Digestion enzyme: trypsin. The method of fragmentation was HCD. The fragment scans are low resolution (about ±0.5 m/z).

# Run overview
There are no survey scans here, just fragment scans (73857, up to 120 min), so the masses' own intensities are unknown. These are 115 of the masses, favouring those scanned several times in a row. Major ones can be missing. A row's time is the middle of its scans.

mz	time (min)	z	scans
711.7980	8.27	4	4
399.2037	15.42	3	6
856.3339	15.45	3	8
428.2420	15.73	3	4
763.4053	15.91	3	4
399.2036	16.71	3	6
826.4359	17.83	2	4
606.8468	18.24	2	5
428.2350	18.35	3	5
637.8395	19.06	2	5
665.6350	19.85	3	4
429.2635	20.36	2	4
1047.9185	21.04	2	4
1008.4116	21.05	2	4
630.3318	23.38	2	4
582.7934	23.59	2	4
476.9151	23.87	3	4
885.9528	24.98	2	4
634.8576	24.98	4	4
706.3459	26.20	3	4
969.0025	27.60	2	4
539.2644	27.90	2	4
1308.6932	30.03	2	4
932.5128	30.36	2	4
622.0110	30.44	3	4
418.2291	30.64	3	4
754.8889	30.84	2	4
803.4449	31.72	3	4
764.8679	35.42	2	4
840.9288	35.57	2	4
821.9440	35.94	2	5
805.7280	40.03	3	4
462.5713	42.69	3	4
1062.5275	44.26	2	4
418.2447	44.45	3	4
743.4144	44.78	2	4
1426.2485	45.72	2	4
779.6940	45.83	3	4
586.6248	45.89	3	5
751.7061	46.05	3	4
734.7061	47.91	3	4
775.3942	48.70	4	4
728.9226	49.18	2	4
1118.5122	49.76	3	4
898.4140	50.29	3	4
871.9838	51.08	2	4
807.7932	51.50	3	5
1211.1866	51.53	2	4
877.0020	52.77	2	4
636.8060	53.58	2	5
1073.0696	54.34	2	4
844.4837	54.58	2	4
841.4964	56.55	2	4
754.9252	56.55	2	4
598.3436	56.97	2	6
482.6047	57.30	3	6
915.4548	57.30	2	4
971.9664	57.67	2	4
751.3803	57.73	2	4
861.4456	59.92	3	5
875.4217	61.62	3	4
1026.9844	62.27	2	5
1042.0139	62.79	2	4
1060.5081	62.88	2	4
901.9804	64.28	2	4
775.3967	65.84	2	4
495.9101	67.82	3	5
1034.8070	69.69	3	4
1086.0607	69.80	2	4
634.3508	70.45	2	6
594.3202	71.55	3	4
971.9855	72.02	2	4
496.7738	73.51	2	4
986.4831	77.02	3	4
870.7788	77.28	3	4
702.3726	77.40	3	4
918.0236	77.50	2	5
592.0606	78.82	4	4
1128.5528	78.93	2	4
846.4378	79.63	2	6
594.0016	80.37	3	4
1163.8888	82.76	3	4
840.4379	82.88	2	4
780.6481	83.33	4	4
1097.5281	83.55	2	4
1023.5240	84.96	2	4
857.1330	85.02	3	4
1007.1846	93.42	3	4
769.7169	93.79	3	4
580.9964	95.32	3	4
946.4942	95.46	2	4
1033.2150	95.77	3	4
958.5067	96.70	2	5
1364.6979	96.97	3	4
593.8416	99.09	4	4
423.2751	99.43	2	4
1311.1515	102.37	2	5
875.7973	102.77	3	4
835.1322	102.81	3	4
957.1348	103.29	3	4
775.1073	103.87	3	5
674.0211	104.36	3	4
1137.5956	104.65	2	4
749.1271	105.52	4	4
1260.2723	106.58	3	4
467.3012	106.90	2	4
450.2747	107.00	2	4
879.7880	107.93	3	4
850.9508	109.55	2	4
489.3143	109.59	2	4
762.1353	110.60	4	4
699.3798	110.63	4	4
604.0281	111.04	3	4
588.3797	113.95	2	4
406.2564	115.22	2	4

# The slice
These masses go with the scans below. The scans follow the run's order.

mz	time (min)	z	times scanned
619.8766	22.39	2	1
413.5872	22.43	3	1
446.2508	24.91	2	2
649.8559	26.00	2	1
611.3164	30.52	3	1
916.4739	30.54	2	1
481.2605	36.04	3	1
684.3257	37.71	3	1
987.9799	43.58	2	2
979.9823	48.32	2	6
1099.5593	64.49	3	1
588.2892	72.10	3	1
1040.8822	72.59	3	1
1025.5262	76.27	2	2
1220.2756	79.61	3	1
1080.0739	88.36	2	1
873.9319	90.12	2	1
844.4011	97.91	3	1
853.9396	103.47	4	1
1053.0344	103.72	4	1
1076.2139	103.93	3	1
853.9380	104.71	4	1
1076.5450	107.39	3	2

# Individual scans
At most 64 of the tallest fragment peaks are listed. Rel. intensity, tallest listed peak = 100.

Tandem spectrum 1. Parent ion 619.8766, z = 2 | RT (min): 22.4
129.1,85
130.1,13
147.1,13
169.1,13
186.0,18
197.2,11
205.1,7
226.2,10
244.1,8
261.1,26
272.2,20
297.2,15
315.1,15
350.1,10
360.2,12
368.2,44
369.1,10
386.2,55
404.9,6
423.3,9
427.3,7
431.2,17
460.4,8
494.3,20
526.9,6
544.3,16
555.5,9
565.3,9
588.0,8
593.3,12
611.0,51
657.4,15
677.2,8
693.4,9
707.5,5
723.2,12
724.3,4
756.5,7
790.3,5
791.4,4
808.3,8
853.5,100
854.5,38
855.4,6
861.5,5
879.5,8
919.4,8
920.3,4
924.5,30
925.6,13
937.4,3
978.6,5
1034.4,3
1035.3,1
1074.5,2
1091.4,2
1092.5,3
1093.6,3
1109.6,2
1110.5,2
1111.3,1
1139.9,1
Candidates, best first:
#1 EGKAPVILAVNK 99%
Annotation:
853.5 y8
129.1 y1-18
386.2 b4
611.0 prec-18^2
368.2 b4-18
854.5 y8+i
924.5 y9
261.1 y2
431.2 y4
544.3 y5
315.1 b3
297.2 b3-18
657.4 y6
147.1 y1
925.6 y9+i
169.1 b2-18
360.2 y3
565.3 b6-17
555.5 y11^2
808.3 b8
879.5 b9
244.1 y2-17
427.3 y8^2
756.5 y7
526.9 y10^2
404.9 b8^2
790.3 b8-18
978.6 b10
861.5 b9-18
1092.5 b11

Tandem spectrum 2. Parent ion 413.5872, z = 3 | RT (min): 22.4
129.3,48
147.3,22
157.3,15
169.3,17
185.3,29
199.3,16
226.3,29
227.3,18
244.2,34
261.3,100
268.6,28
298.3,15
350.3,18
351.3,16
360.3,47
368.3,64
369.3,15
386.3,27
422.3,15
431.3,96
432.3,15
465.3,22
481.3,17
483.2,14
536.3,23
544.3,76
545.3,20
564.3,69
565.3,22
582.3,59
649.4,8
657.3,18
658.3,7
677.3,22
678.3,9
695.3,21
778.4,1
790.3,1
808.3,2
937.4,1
The same neutral mass as scan 1, in a different charge state and at about the same time. The peaks in common include scan 1's b4, y2, y3, y4, y5 and y6.
Candidates, best first:
#1 EGKAPVILAVNK 99%
Annotation:
261.3 y2
431.3 y4
544.3 y5
564.3 b6-18
368.3 b4-18
582.3 b6
360.3 y3
386.3 b4
465.3 b5-18
565.3 b6-18+i
695.3 b7
545.3 y5+i
657.3 y6
369.3 b4-18+i
432.3 y4+i
483.2 b5
658.3 y6+i

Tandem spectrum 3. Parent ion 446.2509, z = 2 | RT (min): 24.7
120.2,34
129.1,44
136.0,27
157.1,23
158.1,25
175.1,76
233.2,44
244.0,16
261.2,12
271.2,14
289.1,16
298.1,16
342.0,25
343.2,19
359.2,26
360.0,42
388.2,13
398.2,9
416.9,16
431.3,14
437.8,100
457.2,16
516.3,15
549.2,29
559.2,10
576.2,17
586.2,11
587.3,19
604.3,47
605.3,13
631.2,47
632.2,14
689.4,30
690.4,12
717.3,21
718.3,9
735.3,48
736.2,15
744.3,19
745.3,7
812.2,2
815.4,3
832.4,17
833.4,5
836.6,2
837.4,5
Candidates, best first:
#1 RWGGFLR 85%
#2 something unlisted 15%
Annotation:
175.1 y1
735.3 y6
604.3 b5
129.1 a1
120.2 imm(F)
549.2 y5
158.1 y1-17
157.1 y1-18
717.3 b6
587.3 b5-17
576.2 a5
457.2 b4
736.2 y6+i
271.2 y2-17
605.3 b5+i
586.2 b5-18

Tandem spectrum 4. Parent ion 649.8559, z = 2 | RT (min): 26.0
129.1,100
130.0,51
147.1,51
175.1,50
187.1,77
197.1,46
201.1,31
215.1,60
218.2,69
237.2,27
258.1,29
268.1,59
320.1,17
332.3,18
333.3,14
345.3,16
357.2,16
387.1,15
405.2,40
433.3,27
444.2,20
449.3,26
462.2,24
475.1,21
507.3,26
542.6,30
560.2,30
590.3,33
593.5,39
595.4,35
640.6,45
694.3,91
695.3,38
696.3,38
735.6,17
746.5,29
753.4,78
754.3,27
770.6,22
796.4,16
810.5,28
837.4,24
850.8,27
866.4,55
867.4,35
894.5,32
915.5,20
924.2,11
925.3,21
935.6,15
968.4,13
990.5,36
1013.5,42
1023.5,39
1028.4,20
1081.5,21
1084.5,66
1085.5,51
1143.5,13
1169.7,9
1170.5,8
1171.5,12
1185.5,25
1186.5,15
Candidates, best first:
#1 ITAFIYKEDAK 99%
Annotation:
129.1 y1-18
753.4 y6
187.1 a2
218.2 y2
1084.5 y9
215.1 b2
268.1 b3-18
866.4 y7
147.1 y1
1085.5 y9+i
197.1 b2-18
640.6 prec-18^2
1013.5 y8
405.2 a4
593.5 y10^2
867.4 y7+i
590.3 y5
258.1 a3
754.3 y6+i
433.3 b4
507.3 y8^2
1185.5 y10
837.4 b7
462.2 y4
1081.5 b9
444.2 y4-18
1186.5 y10+i

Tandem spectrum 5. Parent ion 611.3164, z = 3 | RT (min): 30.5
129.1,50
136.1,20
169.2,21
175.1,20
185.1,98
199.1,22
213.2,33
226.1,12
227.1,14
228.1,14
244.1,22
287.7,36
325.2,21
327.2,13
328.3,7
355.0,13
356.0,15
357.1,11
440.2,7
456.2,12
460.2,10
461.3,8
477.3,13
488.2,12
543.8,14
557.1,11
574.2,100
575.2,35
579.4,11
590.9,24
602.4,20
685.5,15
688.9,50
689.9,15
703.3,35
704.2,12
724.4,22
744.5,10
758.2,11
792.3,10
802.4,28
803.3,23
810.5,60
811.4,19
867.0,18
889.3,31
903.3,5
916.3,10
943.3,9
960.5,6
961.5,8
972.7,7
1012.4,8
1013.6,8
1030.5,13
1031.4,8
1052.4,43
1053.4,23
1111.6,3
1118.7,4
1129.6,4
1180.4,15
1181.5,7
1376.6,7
Candidates, best first:
#1 VINEPVKYSVEPNGMR 99%
Annotation:
574.2 y5
185.1 a2
810.5 y14^2
688.9 y12^2
1052.4 y9
287.7 y5^2
703.3 y6
575.2 y5+i
213.2 b2
889.3 y8
802.4 y7
590.9 y10^2
1053.4 y9+i
175.1 y1
136.1 imm(Y)
867.0 y15^2
1180.4 y10
477.3 y4
327.2 b3
1030.5 b9
456.2 b4
704.2 y6+i
460.2 y4-17
744.5 y13-18^2
1031.4 b9+i
1181.5 y10+i
1376.6 y12
1129.6 b10
1111.6 b10-18

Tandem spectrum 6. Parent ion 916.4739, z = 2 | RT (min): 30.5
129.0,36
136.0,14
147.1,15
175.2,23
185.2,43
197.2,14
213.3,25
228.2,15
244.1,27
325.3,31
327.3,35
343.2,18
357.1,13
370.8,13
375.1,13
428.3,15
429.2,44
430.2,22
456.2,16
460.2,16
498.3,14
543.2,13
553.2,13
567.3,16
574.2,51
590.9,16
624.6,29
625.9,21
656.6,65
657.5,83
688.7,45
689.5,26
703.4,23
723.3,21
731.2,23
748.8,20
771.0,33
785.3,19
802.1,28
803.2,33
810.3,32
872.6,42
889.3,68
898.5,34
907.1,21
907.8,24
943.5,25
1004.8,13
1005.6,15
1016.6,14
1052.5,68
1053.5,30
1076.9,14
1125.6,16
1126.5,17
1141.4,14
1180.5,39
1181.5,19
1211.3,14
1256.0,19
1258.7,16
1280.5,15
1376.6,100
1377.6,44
The same neutral mass as scan 5, at another charge and at about the same time. Recurring here: that scan's y6, y8, y9, y10, y10^2, y12, y12^2 and y14^2.
Candidates, best first:
#1 VINEPVKYSVEPNGMR 99%
Annotation:
1376.6 y12
889.3 y8
1052.5 y9
574.2 y5
688.7 y12^2
1377.6 y12+i
185.2 a2
1180.5 y10
327.3 b3
810.3 y14^2
1053.5 y9+i
943.5 b8
213.3 b2
703.4 y6
175.2 y1
1181.5 y10+i
785.3 y7-17
590.9 y10^2
460.2 y4-17
1258.7 b11
456.2 b4
428.3 a4
136.0 imm(Y)
553.2 b5

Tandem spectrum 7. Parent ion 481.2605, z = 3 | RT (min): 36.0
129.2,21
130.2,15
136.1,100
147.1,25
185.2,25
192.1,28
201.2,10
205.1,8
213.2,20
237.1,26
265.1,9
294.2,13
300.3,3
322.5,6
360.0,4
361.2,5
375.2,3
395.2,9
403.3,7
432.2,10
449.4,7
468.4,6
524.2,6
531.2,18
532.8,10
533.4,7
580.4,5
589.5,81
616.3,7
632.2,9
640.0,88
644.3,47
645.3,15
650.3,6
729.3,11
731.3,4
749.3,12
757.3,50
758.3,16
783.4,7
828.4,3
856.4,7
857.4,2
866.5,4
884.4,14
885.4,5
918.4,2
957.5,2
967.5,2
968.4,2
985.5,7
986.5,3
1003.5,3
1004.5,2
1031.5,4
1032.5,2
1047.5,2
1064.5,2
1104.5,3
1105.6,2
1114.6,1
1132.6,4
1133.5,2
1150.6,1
Candidates, best first:
#1 YTLERVGVETFK 99%
Annotation:
136.1 imm(Y)
640.0 y11^2
589.5 y10^2
237.1 a2
147.1 y1
129.2 y1-18
294.2 y2
532.8 y9^2
395.2 y3
265.1 b2
468.4 y8^2
580.4 y10-18^2
1047.5 b9
918.4 b8
1064.5 y9

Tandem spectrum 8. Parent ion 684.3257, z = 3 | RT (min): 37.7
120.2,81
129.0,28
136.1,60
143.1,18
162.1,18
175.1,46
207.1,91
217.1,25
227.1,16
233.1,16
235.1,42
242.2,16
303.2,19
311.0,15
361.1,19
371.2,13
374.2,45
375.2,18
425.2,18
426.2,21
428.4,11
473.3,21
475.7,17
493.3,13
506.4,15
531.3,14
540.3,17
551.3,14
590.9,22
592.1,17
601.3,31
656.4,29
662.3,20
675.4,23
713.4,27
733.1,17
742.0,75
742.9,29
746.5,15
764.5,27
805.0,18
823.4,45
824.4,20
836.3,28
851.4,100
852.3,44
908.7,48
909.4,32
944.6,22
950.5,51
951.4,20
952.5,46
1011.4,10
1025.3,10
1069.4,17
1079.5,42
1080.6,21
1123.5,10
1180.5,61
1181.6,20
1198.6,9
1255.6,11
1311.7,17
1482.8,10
Candidates, best first:
#1 FSGNYGNMTEVSYQVAKR 99%
Annotation:
851.4 y7
207.1 a2
120.2 imm(F)
742.0 y13^2
1180.5 y10
136.1 imm(Y)
950.5 y8
908.7 y16^2
952.5 y17^2
175.1 y1
374.2 y3
823.4 y14^2
852.3 y7+i
1079.5 y9
235.1 b2
601.3 y5
656.4 y11^2
764.5 y6
713.4 y12^2
217.1 b2-18
590.9 y10^2
473.3 y4
1080.6 y9+i
426.2 y7^2
951.4 y8+i
1181.6 y10+i
303.2 y2
1311.7 y11
540.3 y9^2
531.3 y9-18^2
551.3 b10^2
1482.8 y13

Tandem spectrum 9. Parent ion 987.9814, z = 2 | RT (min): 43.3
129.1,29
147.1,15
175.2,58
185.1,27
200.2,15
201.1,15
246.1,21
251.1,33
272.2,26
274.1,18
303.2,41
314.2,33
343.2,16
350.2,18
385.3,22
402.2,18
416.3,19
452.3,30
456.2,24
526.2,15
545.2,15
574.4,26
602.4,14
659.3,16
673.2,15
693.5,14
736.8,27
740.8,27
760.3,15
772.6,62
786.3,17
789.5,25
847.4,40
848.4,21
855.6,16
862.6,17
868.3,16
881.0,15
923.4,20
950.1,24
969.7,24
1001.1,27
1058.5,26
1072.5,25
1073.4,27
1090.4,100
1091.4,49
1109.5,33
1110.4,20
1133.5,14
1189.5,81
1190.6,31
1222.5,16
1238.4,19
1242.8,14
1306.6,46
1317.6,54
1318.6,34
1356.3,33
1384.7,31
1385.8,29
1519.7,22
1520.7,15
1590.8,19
Candidates, best first:
#1 IAEAAW(+15.99)QVNESTENIGAR 90%
Annotation:
1090.4 y10
1189.5 y11
175.2 y1
1317.6 y12
1091.4 y10+i
303.2 y3
847.4 y8
1318.6 y12+i
314.2 b3
1190.6 y11+i
1073.4 y10-17
185.1 b2
1072.5 y10-18
456.2 b5
385.3 b4
1519.7 y13
848.4 y8+i
246.1 y2
416.3 y4
1590.8 y14
786.3 b7
868.3 b8-17
659.3 y6
760.3 y7
1520.7 y13+i

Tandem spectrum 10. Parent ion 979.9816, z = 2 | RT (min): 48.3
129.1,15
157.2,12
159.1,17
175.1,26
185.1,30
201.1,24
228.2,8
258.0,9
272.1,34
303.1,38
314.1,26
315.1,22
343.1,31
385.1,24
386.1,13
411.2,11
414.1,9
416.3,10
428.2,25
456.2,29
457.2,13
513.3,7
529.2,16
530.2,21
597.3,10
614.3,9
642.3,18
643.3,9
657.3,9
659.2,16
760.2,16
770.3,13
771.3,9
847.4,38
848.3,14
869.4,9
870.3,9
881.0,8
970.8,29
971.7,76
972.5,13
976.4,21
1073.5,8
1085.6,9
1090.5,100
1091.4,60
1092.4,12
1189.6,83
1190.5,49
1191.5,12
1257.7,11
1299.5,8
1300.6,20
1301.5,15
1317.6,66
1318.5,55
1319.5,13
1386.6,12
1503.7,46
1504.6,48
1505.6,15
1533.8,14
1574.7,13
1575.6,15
Against scan 9, the neutral mass is about 16.00 Da lighter. Shared peaks include scan 9's y3, y4, y6, y7, y8, y10, y11 and y12. Shifted by that mass: scan 9's b7 to 770.3, y13 to 1503.7, y14 to 1574.7.
Candidates, best first:
#1 IAEAAWQVNESTENIGAR 99%
Annotation:
1090.5 y10
1189.6 y11
1317.6 y12
1091.4 y10+i
1318.5 y12+i
1190.5 y11+i
1504.6 y13+i
1503.7 y13
303.1 y3
847.4 y8
185.1 b2
456.2 b5
970.8 prec-18^2
314.1 b3
175.1 y1
428.2 a5
385.1 b4
530.2 y5
976.4 y9
1300.6 b12
642.3 b6
159.1 imm(W)
760.2 y7
659.2 y6
1301.5 b12+i
1575.6 y14+i
848.3 y8+i
770.3 b7
1574.7 y14
157.2 a2
416.3 y4
643.3 b6+i
869.4 b8
614.3 a6
1073.5 y10-17
1299.5 y12-18
513.3 y5-17

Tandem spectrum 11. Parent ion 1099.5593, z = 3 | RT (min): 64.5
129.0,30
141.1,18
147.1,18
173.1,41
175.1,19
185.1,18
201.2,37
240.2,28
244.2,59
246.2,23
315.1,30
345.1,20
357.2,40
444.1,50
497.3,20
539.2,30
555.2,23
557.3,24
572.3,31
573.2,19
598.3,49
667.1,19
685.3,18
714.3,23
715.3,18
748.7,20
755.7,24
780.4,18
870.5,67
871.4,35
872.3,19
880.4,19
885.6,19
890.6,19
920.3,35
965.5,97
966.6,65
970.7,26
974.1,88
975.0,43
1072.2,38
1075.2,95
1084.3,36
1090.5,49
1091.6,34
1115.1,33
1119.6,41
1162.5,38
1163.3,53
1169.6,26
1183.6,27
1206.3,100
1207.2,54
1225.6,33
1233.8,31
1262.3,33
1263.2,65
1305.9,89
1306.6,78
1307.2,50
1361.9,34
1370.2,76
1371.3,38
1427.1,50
Candidates, best first:
#1 TVNELQSLSSAEVVVPRDQTPDENDQVVVK isolated at M+1 35%
#2 TVNELQSLSSAEVVVPRDQTPDENDQ(+0.98)VVVK 25%
#3 TVNELQSLSSAEVVVPRDQTPDEN(+0.98)DQVVVK 15%
#4 TVNELQSLSSAEVVVPRDQ(+0.98)TPDENDQVVVK 10%
#5 something unlisted 15%
Annotation for the first candidate:
1206.3 y22^2
1305.9 y24^2
1370.2 y25^2
870.5 y15^2
444.1 y4 or b4
1427.1 y26^2 or b26^2
173.1 y3^2 or a2
1162.5 y21^2
920.3 y16^2
1262.3 y23^2
572.3 y5
315.1 b3
1183.6 b22^2
557.3 b5
246.2 y2
555.2 y5-17
345.1 y3
667.1 b6-18
685.3 b6
147.1 y1

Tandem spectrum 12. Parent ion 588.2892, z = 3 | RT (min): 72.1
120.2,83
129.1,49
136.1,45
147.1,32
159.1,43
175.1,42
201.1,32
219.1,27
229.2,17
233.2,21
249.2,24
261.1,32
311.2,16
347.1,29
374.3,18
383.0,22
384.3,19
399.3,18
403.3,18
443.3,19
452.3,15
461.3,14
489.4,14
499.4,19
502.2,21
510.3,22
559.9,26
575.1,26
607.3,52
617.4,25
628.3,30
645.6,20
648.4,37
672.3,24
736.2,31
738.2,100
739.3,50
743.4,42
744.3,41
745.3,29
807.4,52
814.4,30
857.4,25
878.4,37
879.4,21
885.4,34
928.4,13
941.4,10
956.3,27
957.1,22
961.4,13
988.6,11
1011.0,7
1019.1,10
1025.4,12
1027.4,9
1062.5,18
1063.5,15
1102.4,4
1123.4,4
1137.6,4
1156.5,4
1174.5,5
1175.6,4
Candidates, best first:
#1 RESFSMFAAM(+15.99)LESLK 99%
Annotation:
738.2 b6
120.2 imm(F)
807.4 y7
607.3 b5
129.1 a1 or y1-18
743.4 b13-18^2
878.4 y8
885.4 b7
147.1 y1
261.1 b4^2
736.2 y6
347.1 y3
956.3 b8
879.4 y8+i
502.2 b4-18
443.3 b7^2
1025.4 y9
1027.4 b9
1174.5 b10
1175.6 b10+i

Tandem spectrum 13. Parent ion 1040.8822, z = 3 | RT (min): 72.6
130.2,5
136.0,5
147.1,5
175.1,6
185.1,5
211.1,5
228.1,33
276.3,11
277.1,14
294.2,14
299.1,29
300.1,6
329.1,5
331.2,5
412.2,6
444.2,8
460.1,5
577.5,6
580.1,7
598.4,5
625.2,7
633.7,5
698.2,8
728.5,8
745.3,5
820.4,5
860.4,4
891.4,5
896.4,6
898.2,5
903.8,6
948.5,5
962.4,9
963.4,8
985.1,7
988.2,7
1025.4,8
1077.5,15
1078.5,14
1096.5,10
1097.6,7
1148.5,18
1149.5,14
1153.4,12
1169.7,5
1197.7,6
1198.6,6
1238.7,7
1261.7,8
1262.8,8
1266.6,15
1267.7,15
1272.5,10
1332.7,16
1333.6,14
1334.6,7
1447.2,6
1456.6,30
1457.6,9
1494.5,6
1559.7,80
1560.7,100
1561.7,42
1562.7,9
Candidates, best first: unidentified

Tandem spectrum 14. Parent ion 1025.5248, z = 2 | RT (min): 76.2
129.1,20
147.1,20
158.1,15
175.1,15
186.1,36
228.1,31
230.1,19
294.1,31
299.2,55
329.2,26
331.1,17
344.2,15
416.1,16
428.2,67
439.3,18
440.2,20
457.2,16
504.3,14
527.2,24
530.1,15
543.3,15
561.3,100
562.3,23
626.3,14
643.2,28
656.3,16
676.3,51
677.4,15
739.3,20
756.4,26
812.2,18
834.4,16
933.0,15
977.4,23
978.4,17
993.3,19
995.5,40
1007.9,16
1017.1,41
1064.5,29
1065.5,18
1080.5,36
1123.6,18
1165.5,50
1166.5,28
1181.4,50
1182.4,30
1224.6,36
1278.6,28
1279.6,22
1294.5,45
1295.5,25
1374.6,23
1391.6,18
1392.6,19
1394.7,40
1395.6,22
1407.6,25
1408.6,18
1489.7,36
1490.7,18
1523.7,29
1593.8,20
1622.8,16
Candidates, best first:
#1 NALEVEGLTKGFDN(+0.98)GPLFK 99%
Annotation:
561.3 y5
428.2 b4
299.2 b3
676.3 y6
995.5 y9
1394.7 y13
1489.7 b14
1224.6 y11
186.1 b2
294.1 y2
1523.7 y14
527.2 b5
1374.6 b13
977.4 y9-18
1395.6 y13+i
129.1 y1-18
147.1 y1
1123.6 y10
1490.7 b14+i
978.4 y9-18+i
656.3 b6
1622.8 y15
933.0 y17^2
543.3 y5-18
158.1 a2
677.4 y6+i
504.3 y4

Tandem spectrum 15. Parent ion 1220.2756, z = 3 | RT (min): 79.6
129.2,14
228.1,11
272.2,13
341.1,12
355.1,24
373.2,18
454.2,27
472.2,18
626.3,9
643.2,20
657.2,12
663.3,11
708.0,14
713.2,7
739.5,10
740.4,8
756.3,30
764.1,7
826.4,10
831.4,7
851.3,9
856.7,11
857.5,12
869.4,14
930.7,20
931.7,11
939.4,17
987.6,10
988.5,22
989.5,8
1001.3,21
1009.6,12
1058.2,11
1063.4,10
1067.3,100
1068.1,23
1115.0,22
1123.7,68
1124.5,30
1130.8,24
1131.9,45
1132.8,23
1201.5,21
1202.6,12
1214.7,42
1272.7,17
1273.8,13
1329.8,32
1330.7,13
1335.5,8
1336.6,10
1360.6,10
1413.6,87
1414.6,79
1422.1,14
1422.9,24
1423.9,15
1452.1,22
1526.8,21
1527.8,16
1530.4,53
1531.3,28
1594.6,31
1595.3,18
Candidates, best first:
#1 TGITVKGTQDARELGNAFSADIPDFDLYSSNTVR 90%
Annotation:
1067.3 b21^2
1413.6 y12
1414.6 y12+i
1123.7 b22^2
1530.4 y28^2
1329.8 y24^2
1594.6 y29^2
454.2 b5-18
355.1 b4-18
1201.5 y10
1526.8 y13
930.7 b18^2
472.2 b5
373.2 b4
939.4 y8
869.4 b9-17 or b25^3
272.2 b3
1202.6 y10+i
1009.6 y18^2 or b20^2
657.2 b7
856.7 b17^2 or y15^2
663.3 y6
1360.6 b26^2
1063.4 y29^3
826.4 y7
764.1 y13^2

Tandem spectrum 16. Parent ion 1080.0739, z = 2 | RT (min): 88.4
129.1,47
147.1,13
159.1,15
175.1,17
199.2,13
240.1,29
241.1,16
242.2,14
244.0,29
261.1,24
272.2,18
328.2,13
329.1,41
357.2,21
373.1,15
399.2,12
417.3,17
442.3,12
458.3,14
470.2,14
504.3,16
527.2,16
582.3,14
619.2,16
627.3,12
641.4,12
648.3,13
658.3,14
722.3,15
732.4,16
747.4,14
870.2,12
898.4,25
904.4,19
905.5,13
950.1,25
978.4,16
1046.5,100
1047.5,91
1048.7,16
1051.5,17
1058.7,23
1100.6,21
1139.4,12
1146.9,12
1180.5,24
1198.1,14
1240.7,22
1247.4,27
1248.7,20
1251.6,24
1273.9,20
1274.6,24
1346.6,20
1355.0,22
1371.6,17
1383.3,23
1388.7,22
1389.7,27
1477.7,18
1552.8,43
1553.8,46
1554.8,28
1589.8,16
Candidates, best first:
#1 AGDIITSLNGK(+43.01)PLNSFAELR 90%
Annotation:
1046.5 y9
129.1 b2
329.1 a4
244.0 b3
1274.6 y11
1388.7 y12
357.2 b4
417.3 y3
175.1 y1
722.3 y6
470.2 b5
658.3 b7
399.2 y3-18
442.3 a5

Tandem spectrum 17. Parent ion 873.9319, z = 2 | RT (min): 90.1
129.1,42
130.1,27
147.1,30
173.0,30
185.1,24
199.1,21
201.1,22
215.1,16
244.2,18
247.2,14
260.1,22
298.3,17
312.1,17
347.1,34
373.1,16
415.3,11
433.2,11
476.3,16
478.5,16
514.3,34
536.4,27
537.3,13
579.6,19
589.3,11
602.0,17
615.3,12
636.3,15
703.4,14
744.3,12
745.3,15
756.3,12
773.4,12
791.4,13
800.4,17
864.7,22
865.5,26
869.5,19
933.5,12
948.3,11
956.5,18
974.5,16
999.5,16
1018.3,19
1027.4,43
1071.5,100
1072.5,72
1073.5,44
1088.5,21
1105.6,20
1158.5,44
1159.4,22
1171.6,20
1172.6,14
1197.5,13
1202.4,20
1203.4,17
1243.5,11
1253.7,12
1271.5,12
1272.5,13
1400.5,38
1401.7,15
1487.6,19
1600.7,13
Compared with scan 12, the neutral mass is about 16.00 Da lighter. Recurring here: scan 12's b8, b9, y1 and y3. Moved by the same mass: scan 12's b10 to 1158.5, y7 to 791.4.
Candidates, best first:
#1 RESFSMFAAMLESLK 99%
Annotation:
1158.5 b10
1027.4 b9
129.1 a1
1400.5 b12
347.1 y3
514.3 b9^2
147.1 y1
864.7 prec-18^2
1159.4 b10+i
260.1 y2
1487.6 b13
956.5 b8
476.3 y4
999.5 a9
373.1 b3
1401.7 b12+i
636.3 b11^2
703.4 y6-17
791.4 y7
1600.7 b14
1271.5 b11
744.3 b13^2
1243.5 a11
589.3 y5

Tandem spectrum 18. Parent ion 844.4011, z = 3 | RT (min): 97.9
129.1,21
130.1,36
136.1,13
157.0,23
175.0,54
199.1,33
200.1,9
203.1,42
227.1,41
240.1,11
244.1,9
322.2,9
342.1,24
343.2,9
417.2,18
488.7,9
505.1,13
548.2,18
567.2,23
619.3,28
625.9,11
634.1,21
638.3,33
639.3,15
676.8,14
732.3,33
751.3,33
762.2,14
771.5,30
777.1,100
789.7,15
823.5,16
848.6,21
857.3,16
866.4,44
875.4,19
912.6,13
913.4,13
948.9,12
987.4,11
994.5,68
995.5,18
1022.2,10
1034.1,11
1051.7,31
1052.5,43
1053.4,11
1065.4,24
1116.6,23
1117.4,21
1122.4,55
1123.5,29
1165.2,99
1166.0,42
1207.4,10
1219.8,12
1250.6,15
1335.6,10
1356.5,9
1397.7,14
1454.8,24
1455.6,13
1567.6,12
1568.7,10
Candidates, best first:
#1 TTPEDYEKLGFQGAQDLANMFR 99%
Annotation:
777.1 y20^3
1165.2 y20^2
994.5 y8 or y17^2
1122.4 y10
175.0 y1
866.4 y7
203.1 b2
227.1 y3^2
638.3 y5
751.3 y6
1051.7 y18^2
1123.5 y10+i
1454.8 y13
1065.4 y9
567.2 y4
1116.6 y19^2
157.0 y1-18
848.6 y15^2
1117.4 b10-17
639.3 y5+i
1250.6 y11
1397.7 y12
136.1 imm(Y)
1455.6 y13+i
913.4 y16^2
1567.6 y14
625.9 y11^2
1568.7 y14+i
322.2 y2

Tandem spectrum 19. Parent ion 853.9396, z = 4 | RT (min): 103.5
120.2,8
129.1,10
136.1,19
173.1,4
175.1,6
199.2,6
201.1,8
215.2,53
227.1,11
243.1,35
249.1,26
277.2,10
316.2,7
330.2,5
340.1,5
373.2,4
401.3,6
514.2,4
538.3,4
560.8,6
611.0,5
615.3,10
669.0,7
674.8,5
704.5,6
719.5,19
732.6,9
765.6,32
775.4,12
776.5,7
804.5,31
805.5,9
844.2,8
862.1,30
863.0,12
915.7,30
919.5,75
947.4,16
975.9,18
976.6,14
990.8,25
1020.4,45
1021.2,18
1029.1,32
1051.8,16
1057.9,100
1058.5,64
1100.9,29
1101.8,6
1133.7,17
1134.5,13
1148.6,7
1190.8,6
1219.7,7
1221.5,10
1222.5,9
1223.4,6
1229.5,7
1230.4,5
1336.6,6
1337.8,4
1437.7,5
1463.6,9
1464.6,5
Candidates, best first:
#1 LESN(+0.98)YLRGTIAEDLNDGLTGGFKGDNFLLIR 70%
#2 LESNYLRGTIAEDLN(+0.98)DGLTGGFKGDNFLLIR 20%
Annotation for the first candidate:
1057.9 y29^3
1058.5 b20-18^2 or y9-17
215.2 a2
243.1 b2
804.5 y15^2
862.1 y16^2
1100.9 y30^3
719.5 y13^2
136.1 imm(Y)
975.9 y18^2
947.4 y8
775.4 y6
732.6 b13^2
1463.6 b13
201.1 y3^2
120.2 imm(F)
669.0 y12^2
1148.6 b10
1219.7 b11
776.5 y6+i
175.1 y1
1336.6 y12
401.3 y3
1437.7 y13
674.8 b12^2
1464.6 b13+i
330.2 b3
514.2 y4
538.3 y9^2
1337.8 y12+i

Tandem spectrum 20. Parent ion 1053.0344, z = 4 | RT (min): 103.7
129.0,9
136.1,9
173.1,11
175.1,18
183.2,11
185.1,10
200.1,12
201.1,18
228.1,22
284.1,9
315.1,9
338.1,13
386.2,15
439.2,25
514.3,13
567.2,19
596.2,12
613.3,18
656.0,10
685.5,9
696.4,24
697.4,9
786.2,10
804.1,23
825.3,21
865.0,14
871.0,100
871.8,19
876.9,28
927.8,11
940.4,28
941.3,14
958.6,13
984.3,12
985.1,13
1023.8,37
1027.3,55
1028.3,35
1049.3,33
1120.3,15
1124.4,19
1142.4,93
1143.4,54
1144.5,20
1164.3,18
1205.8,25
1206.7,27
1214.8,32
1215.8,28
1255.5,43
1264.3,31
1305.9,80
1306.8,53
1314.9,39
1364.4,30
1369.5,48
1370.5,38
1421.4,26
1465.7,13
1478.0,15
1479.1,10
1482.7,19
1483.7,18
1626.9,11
Candidates, best first:
#1 LSNAQVIDVTKMPNN(+0.98)GRVIFGATVTVLNLDSDEEQTYR 75%
#2 LSNAQVIDVTKMPN(+0.98)NGRVIFGATVTVLNLDSDEEQTYR 15%
#3 something unlisted 10%
Annotation for the first candidate:
1142.4 y9
1305.9 b25-18^2
1027.3 y8
1143.4 y9+i
1369.5 y11
1255.5 y10
1314.9 b25^2
1370.5 y11+i
1028.3 y8+i
1214.8 b23^2
1264.3 b24^2
1364.4 b26^2
940.4 b9 or y7
876.9 b25^3
439.2 y3
1205.8 b23-18^2
696.4 y5
825.3 y6
567.2 y4
1124.4 y9-18
1482.7 y12
613.3 b6
175.1 y1
1483.7 y12+i
201.1 b2
1164.3 b22^2
1478.0 b28^2
386.2 b4
1465.7 y12-17
514.3 b5
338.1 y2
596.2 b6-17
173.1 a2
284.1 y4^2
697.4 y5+i
685.5 y11^2
136.1 imm(Y)
315.1 b3

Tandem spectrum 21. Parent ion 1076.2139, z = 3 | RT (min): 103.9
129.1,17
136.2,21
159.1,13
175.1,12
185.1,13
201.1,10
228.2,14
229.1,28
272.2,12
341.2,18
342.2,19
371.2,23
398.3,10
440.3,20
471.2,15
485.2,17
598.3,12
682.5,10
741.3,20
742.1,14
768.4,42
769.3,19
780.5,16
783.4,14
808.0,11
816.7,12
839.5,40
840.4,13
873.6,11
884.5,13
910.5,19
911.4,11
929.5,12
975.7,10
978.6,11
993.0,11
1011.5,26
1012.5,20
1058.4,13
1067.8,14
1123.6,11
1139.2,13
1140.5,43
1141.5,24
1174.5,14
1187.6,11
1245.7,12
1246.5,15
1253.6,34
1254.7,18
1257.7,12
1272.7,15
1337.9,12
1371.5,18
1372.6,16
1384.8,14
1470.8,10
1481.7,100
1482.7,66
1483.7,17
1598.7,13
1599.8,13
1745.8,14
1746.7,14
Candidates, best first:
#1 YPHLPYQFQASENGLPMIETAAGLLNPVR 99%
Annotation:
1481.7 y14
1482.7 y14+i
1140.5 y11
768.4 y7
839.5 y8
1253.6 y12
1011.5 y10
1141.5 y11+i
371.2 y3
741.3 y14^2
1012.5 y10+i
910.5 y9
769.3 y7+i
1254.7 y12+i
1371.5 b25^2
485.2 y4
1174.5 b9
1384.8 y13
1746.7 b15+i
1745.8 b15
840.4 y8+i
598.3 y5
816.7 b14^2
175.1 y1
808.0 b14-18^2
911.4 y9+i
873.6 b15^2
1123.6 y11-17
978.6 b17-18^2

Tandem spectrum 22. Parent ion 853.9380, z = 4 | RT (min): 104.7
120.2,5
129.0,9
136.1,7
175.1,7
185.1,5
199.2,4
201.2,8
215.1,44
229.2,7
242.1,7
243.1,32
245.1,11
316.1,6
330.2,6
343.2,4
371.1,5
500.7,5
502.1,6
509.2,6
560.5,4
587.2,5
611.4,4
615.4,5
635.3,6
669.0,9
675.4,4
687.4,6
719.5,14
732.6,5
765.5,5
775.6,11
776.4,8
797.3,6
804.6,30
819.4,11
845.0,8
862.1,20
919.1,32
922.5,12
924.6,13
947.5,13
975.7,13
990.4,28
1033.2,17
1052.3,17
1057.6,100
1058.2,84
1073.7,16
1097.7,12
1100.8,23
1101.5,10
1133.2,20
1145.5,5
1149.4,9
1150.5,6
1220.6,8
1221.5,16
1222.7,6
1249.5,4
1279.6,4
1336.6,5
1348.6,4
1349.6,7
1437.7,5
Candidates, best first:
#1 LESN(+0.98)YLRGTIAEDLNDGLTGGFKGDNFLLIR 55%
#2 LESNYLR(+0.98)GTIAEDLNDGLTGGFKGDNFLLIR 35%
Annotation for the first candidate:
1057.6 y29^3 or y9-18
215.1 a2
243.1 b2
919.1 y17^2
804.6 y15^2
990.4 y27^3
1100.8 y30^3
1133.2 y21^2
862.1 y16^2
1033.2 y19^2
719.5 y13^2
975.7 y18^2
947.5 y8
1097.7 y20^2
775.6 y6
669.0 y12^2
201.2 y3^2
175.1 y1
136.1 imm(Y)
330.2 b3
1336.6 y12
1437.7 y13
120.2 imm(F)
1279.6 y11
1348.6 b12

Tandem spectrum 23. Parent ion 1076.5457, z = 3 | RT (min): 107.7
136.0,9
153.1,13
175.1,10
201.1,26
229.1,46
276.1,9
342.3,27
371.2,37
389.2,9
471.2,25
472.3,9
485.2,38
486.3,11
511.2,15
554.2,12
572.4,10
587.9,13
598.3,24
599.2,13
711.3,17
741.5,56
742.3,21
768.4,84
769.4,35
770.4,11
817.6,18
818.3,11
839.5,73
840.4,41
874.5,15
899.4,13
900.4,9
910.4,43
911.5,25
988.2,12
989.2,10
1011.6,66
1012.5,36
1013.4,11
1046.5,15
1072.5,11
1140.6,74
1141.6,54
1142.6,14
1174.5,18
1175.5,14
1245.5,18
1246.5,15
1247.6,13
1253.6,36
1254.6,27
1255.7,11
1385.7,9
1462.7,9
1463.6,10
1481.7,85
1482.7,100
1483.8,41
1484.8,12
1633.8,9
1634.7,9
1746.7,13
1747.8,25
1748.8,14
Against scan 21, this peptide measures about 1.00 Da heavier. Shared peaks include scan 21's y7, y8, y9, y10, y11, y12, y14 and y14^2.
Candidates, best first:
#1 YPHLPYQFQASEN(+0.98)GLPMIETAAGLLNPVR 85%
#2 YPHLPYQFQ(+0.98)ASENGLPMIETAAGLLNPVR 10%
Annotation for the first candidate:
1481.7 y14
768.4 y7
1140.6 y11
839.5 y8
1011.6 y10
741.5 y14^2
1141.6 y11+i
910.4 y9
840.4 y8+i
485.2 y4
371.2 y3
1012.5 y10+i
1253.6 y12
769.4 y7+i
1254.6 y12+i
911.5 y9+i
598.3 y5
817.6 b14^2 or y16-18^2
1245.5 b10
1174.5 b9
711.3 y6
511.2 b4
1046.5 b8
1246.5 b10+i
1175.5 b9+i
1746.7 b15
587.9 b9^2
899.4 b7
988.2 b17^2
486.3 y4+i
175.1 y1
136.0 imm(Y)
1633.8 b14 or y16-18
900.4 b7+i

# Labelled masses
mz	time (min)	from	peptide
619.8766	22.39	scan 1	EGKAPVILAVNK
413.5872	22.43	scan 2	EGKAPVILAVNK
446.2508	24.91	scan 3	RWGGFLR
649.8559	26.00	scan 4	ITAFIYKEDAK
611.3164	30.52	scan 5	VINEPVKYSVEPNGMR
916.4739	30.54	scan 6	VINEPVKYSVEPNGMR
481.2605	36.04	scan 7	YTLERVGVETFK
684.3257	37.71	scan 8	FSGNYGNMTEVSYQVAKR
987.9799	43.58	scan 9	IAEAAW(+15.99)QVNESTENIGAR
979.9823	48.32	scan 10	IAEAAWQVNESTENIGAR
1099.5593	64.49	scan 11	TVNELQSLSSAEVVVPRDQTPDENDQVVVK isolated at M+1 (modification uncertain)
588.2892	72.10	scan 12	RESFSMFAAM(+15.99)LESLK
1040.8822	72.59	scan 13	unknown
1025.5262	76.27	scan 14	NALEVEGLTKGFDN(+0.98)GPLFK
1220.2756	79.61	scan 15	TGITVKGTQDARELGNAFSADIPDFDLYSSNTVR
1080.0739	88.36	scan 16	AGDIITSLNGK(+43.01)PLNSFAELR
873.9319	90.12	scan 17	RESFSMFAAMLESLK
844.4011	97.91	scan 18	TTPEDYEKLGFQGAQDLANMFR
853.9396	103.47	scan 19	LESN(+0.98)YLRGTIAEDLNDGLTGGFKGDNFLLIR (site uncertain)
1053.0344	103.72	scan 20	LSNAQVIDVTKMPNN(+0.98)GRVIFGATVTVLNLDSDEEQTYR (site uncertain)
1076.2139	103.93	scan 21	YPHLPYQFQASENGLPMIETAAGLLNPVR
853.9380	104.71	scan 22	LESN(+0.98)YLRGTIAEDLNDGLTGGFKGDNFLLIR (site uncertain)
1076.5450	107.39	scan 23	YPHLPYQFQASEN(+0.98)GLPMIETAAGLLNPVR (site uncertain)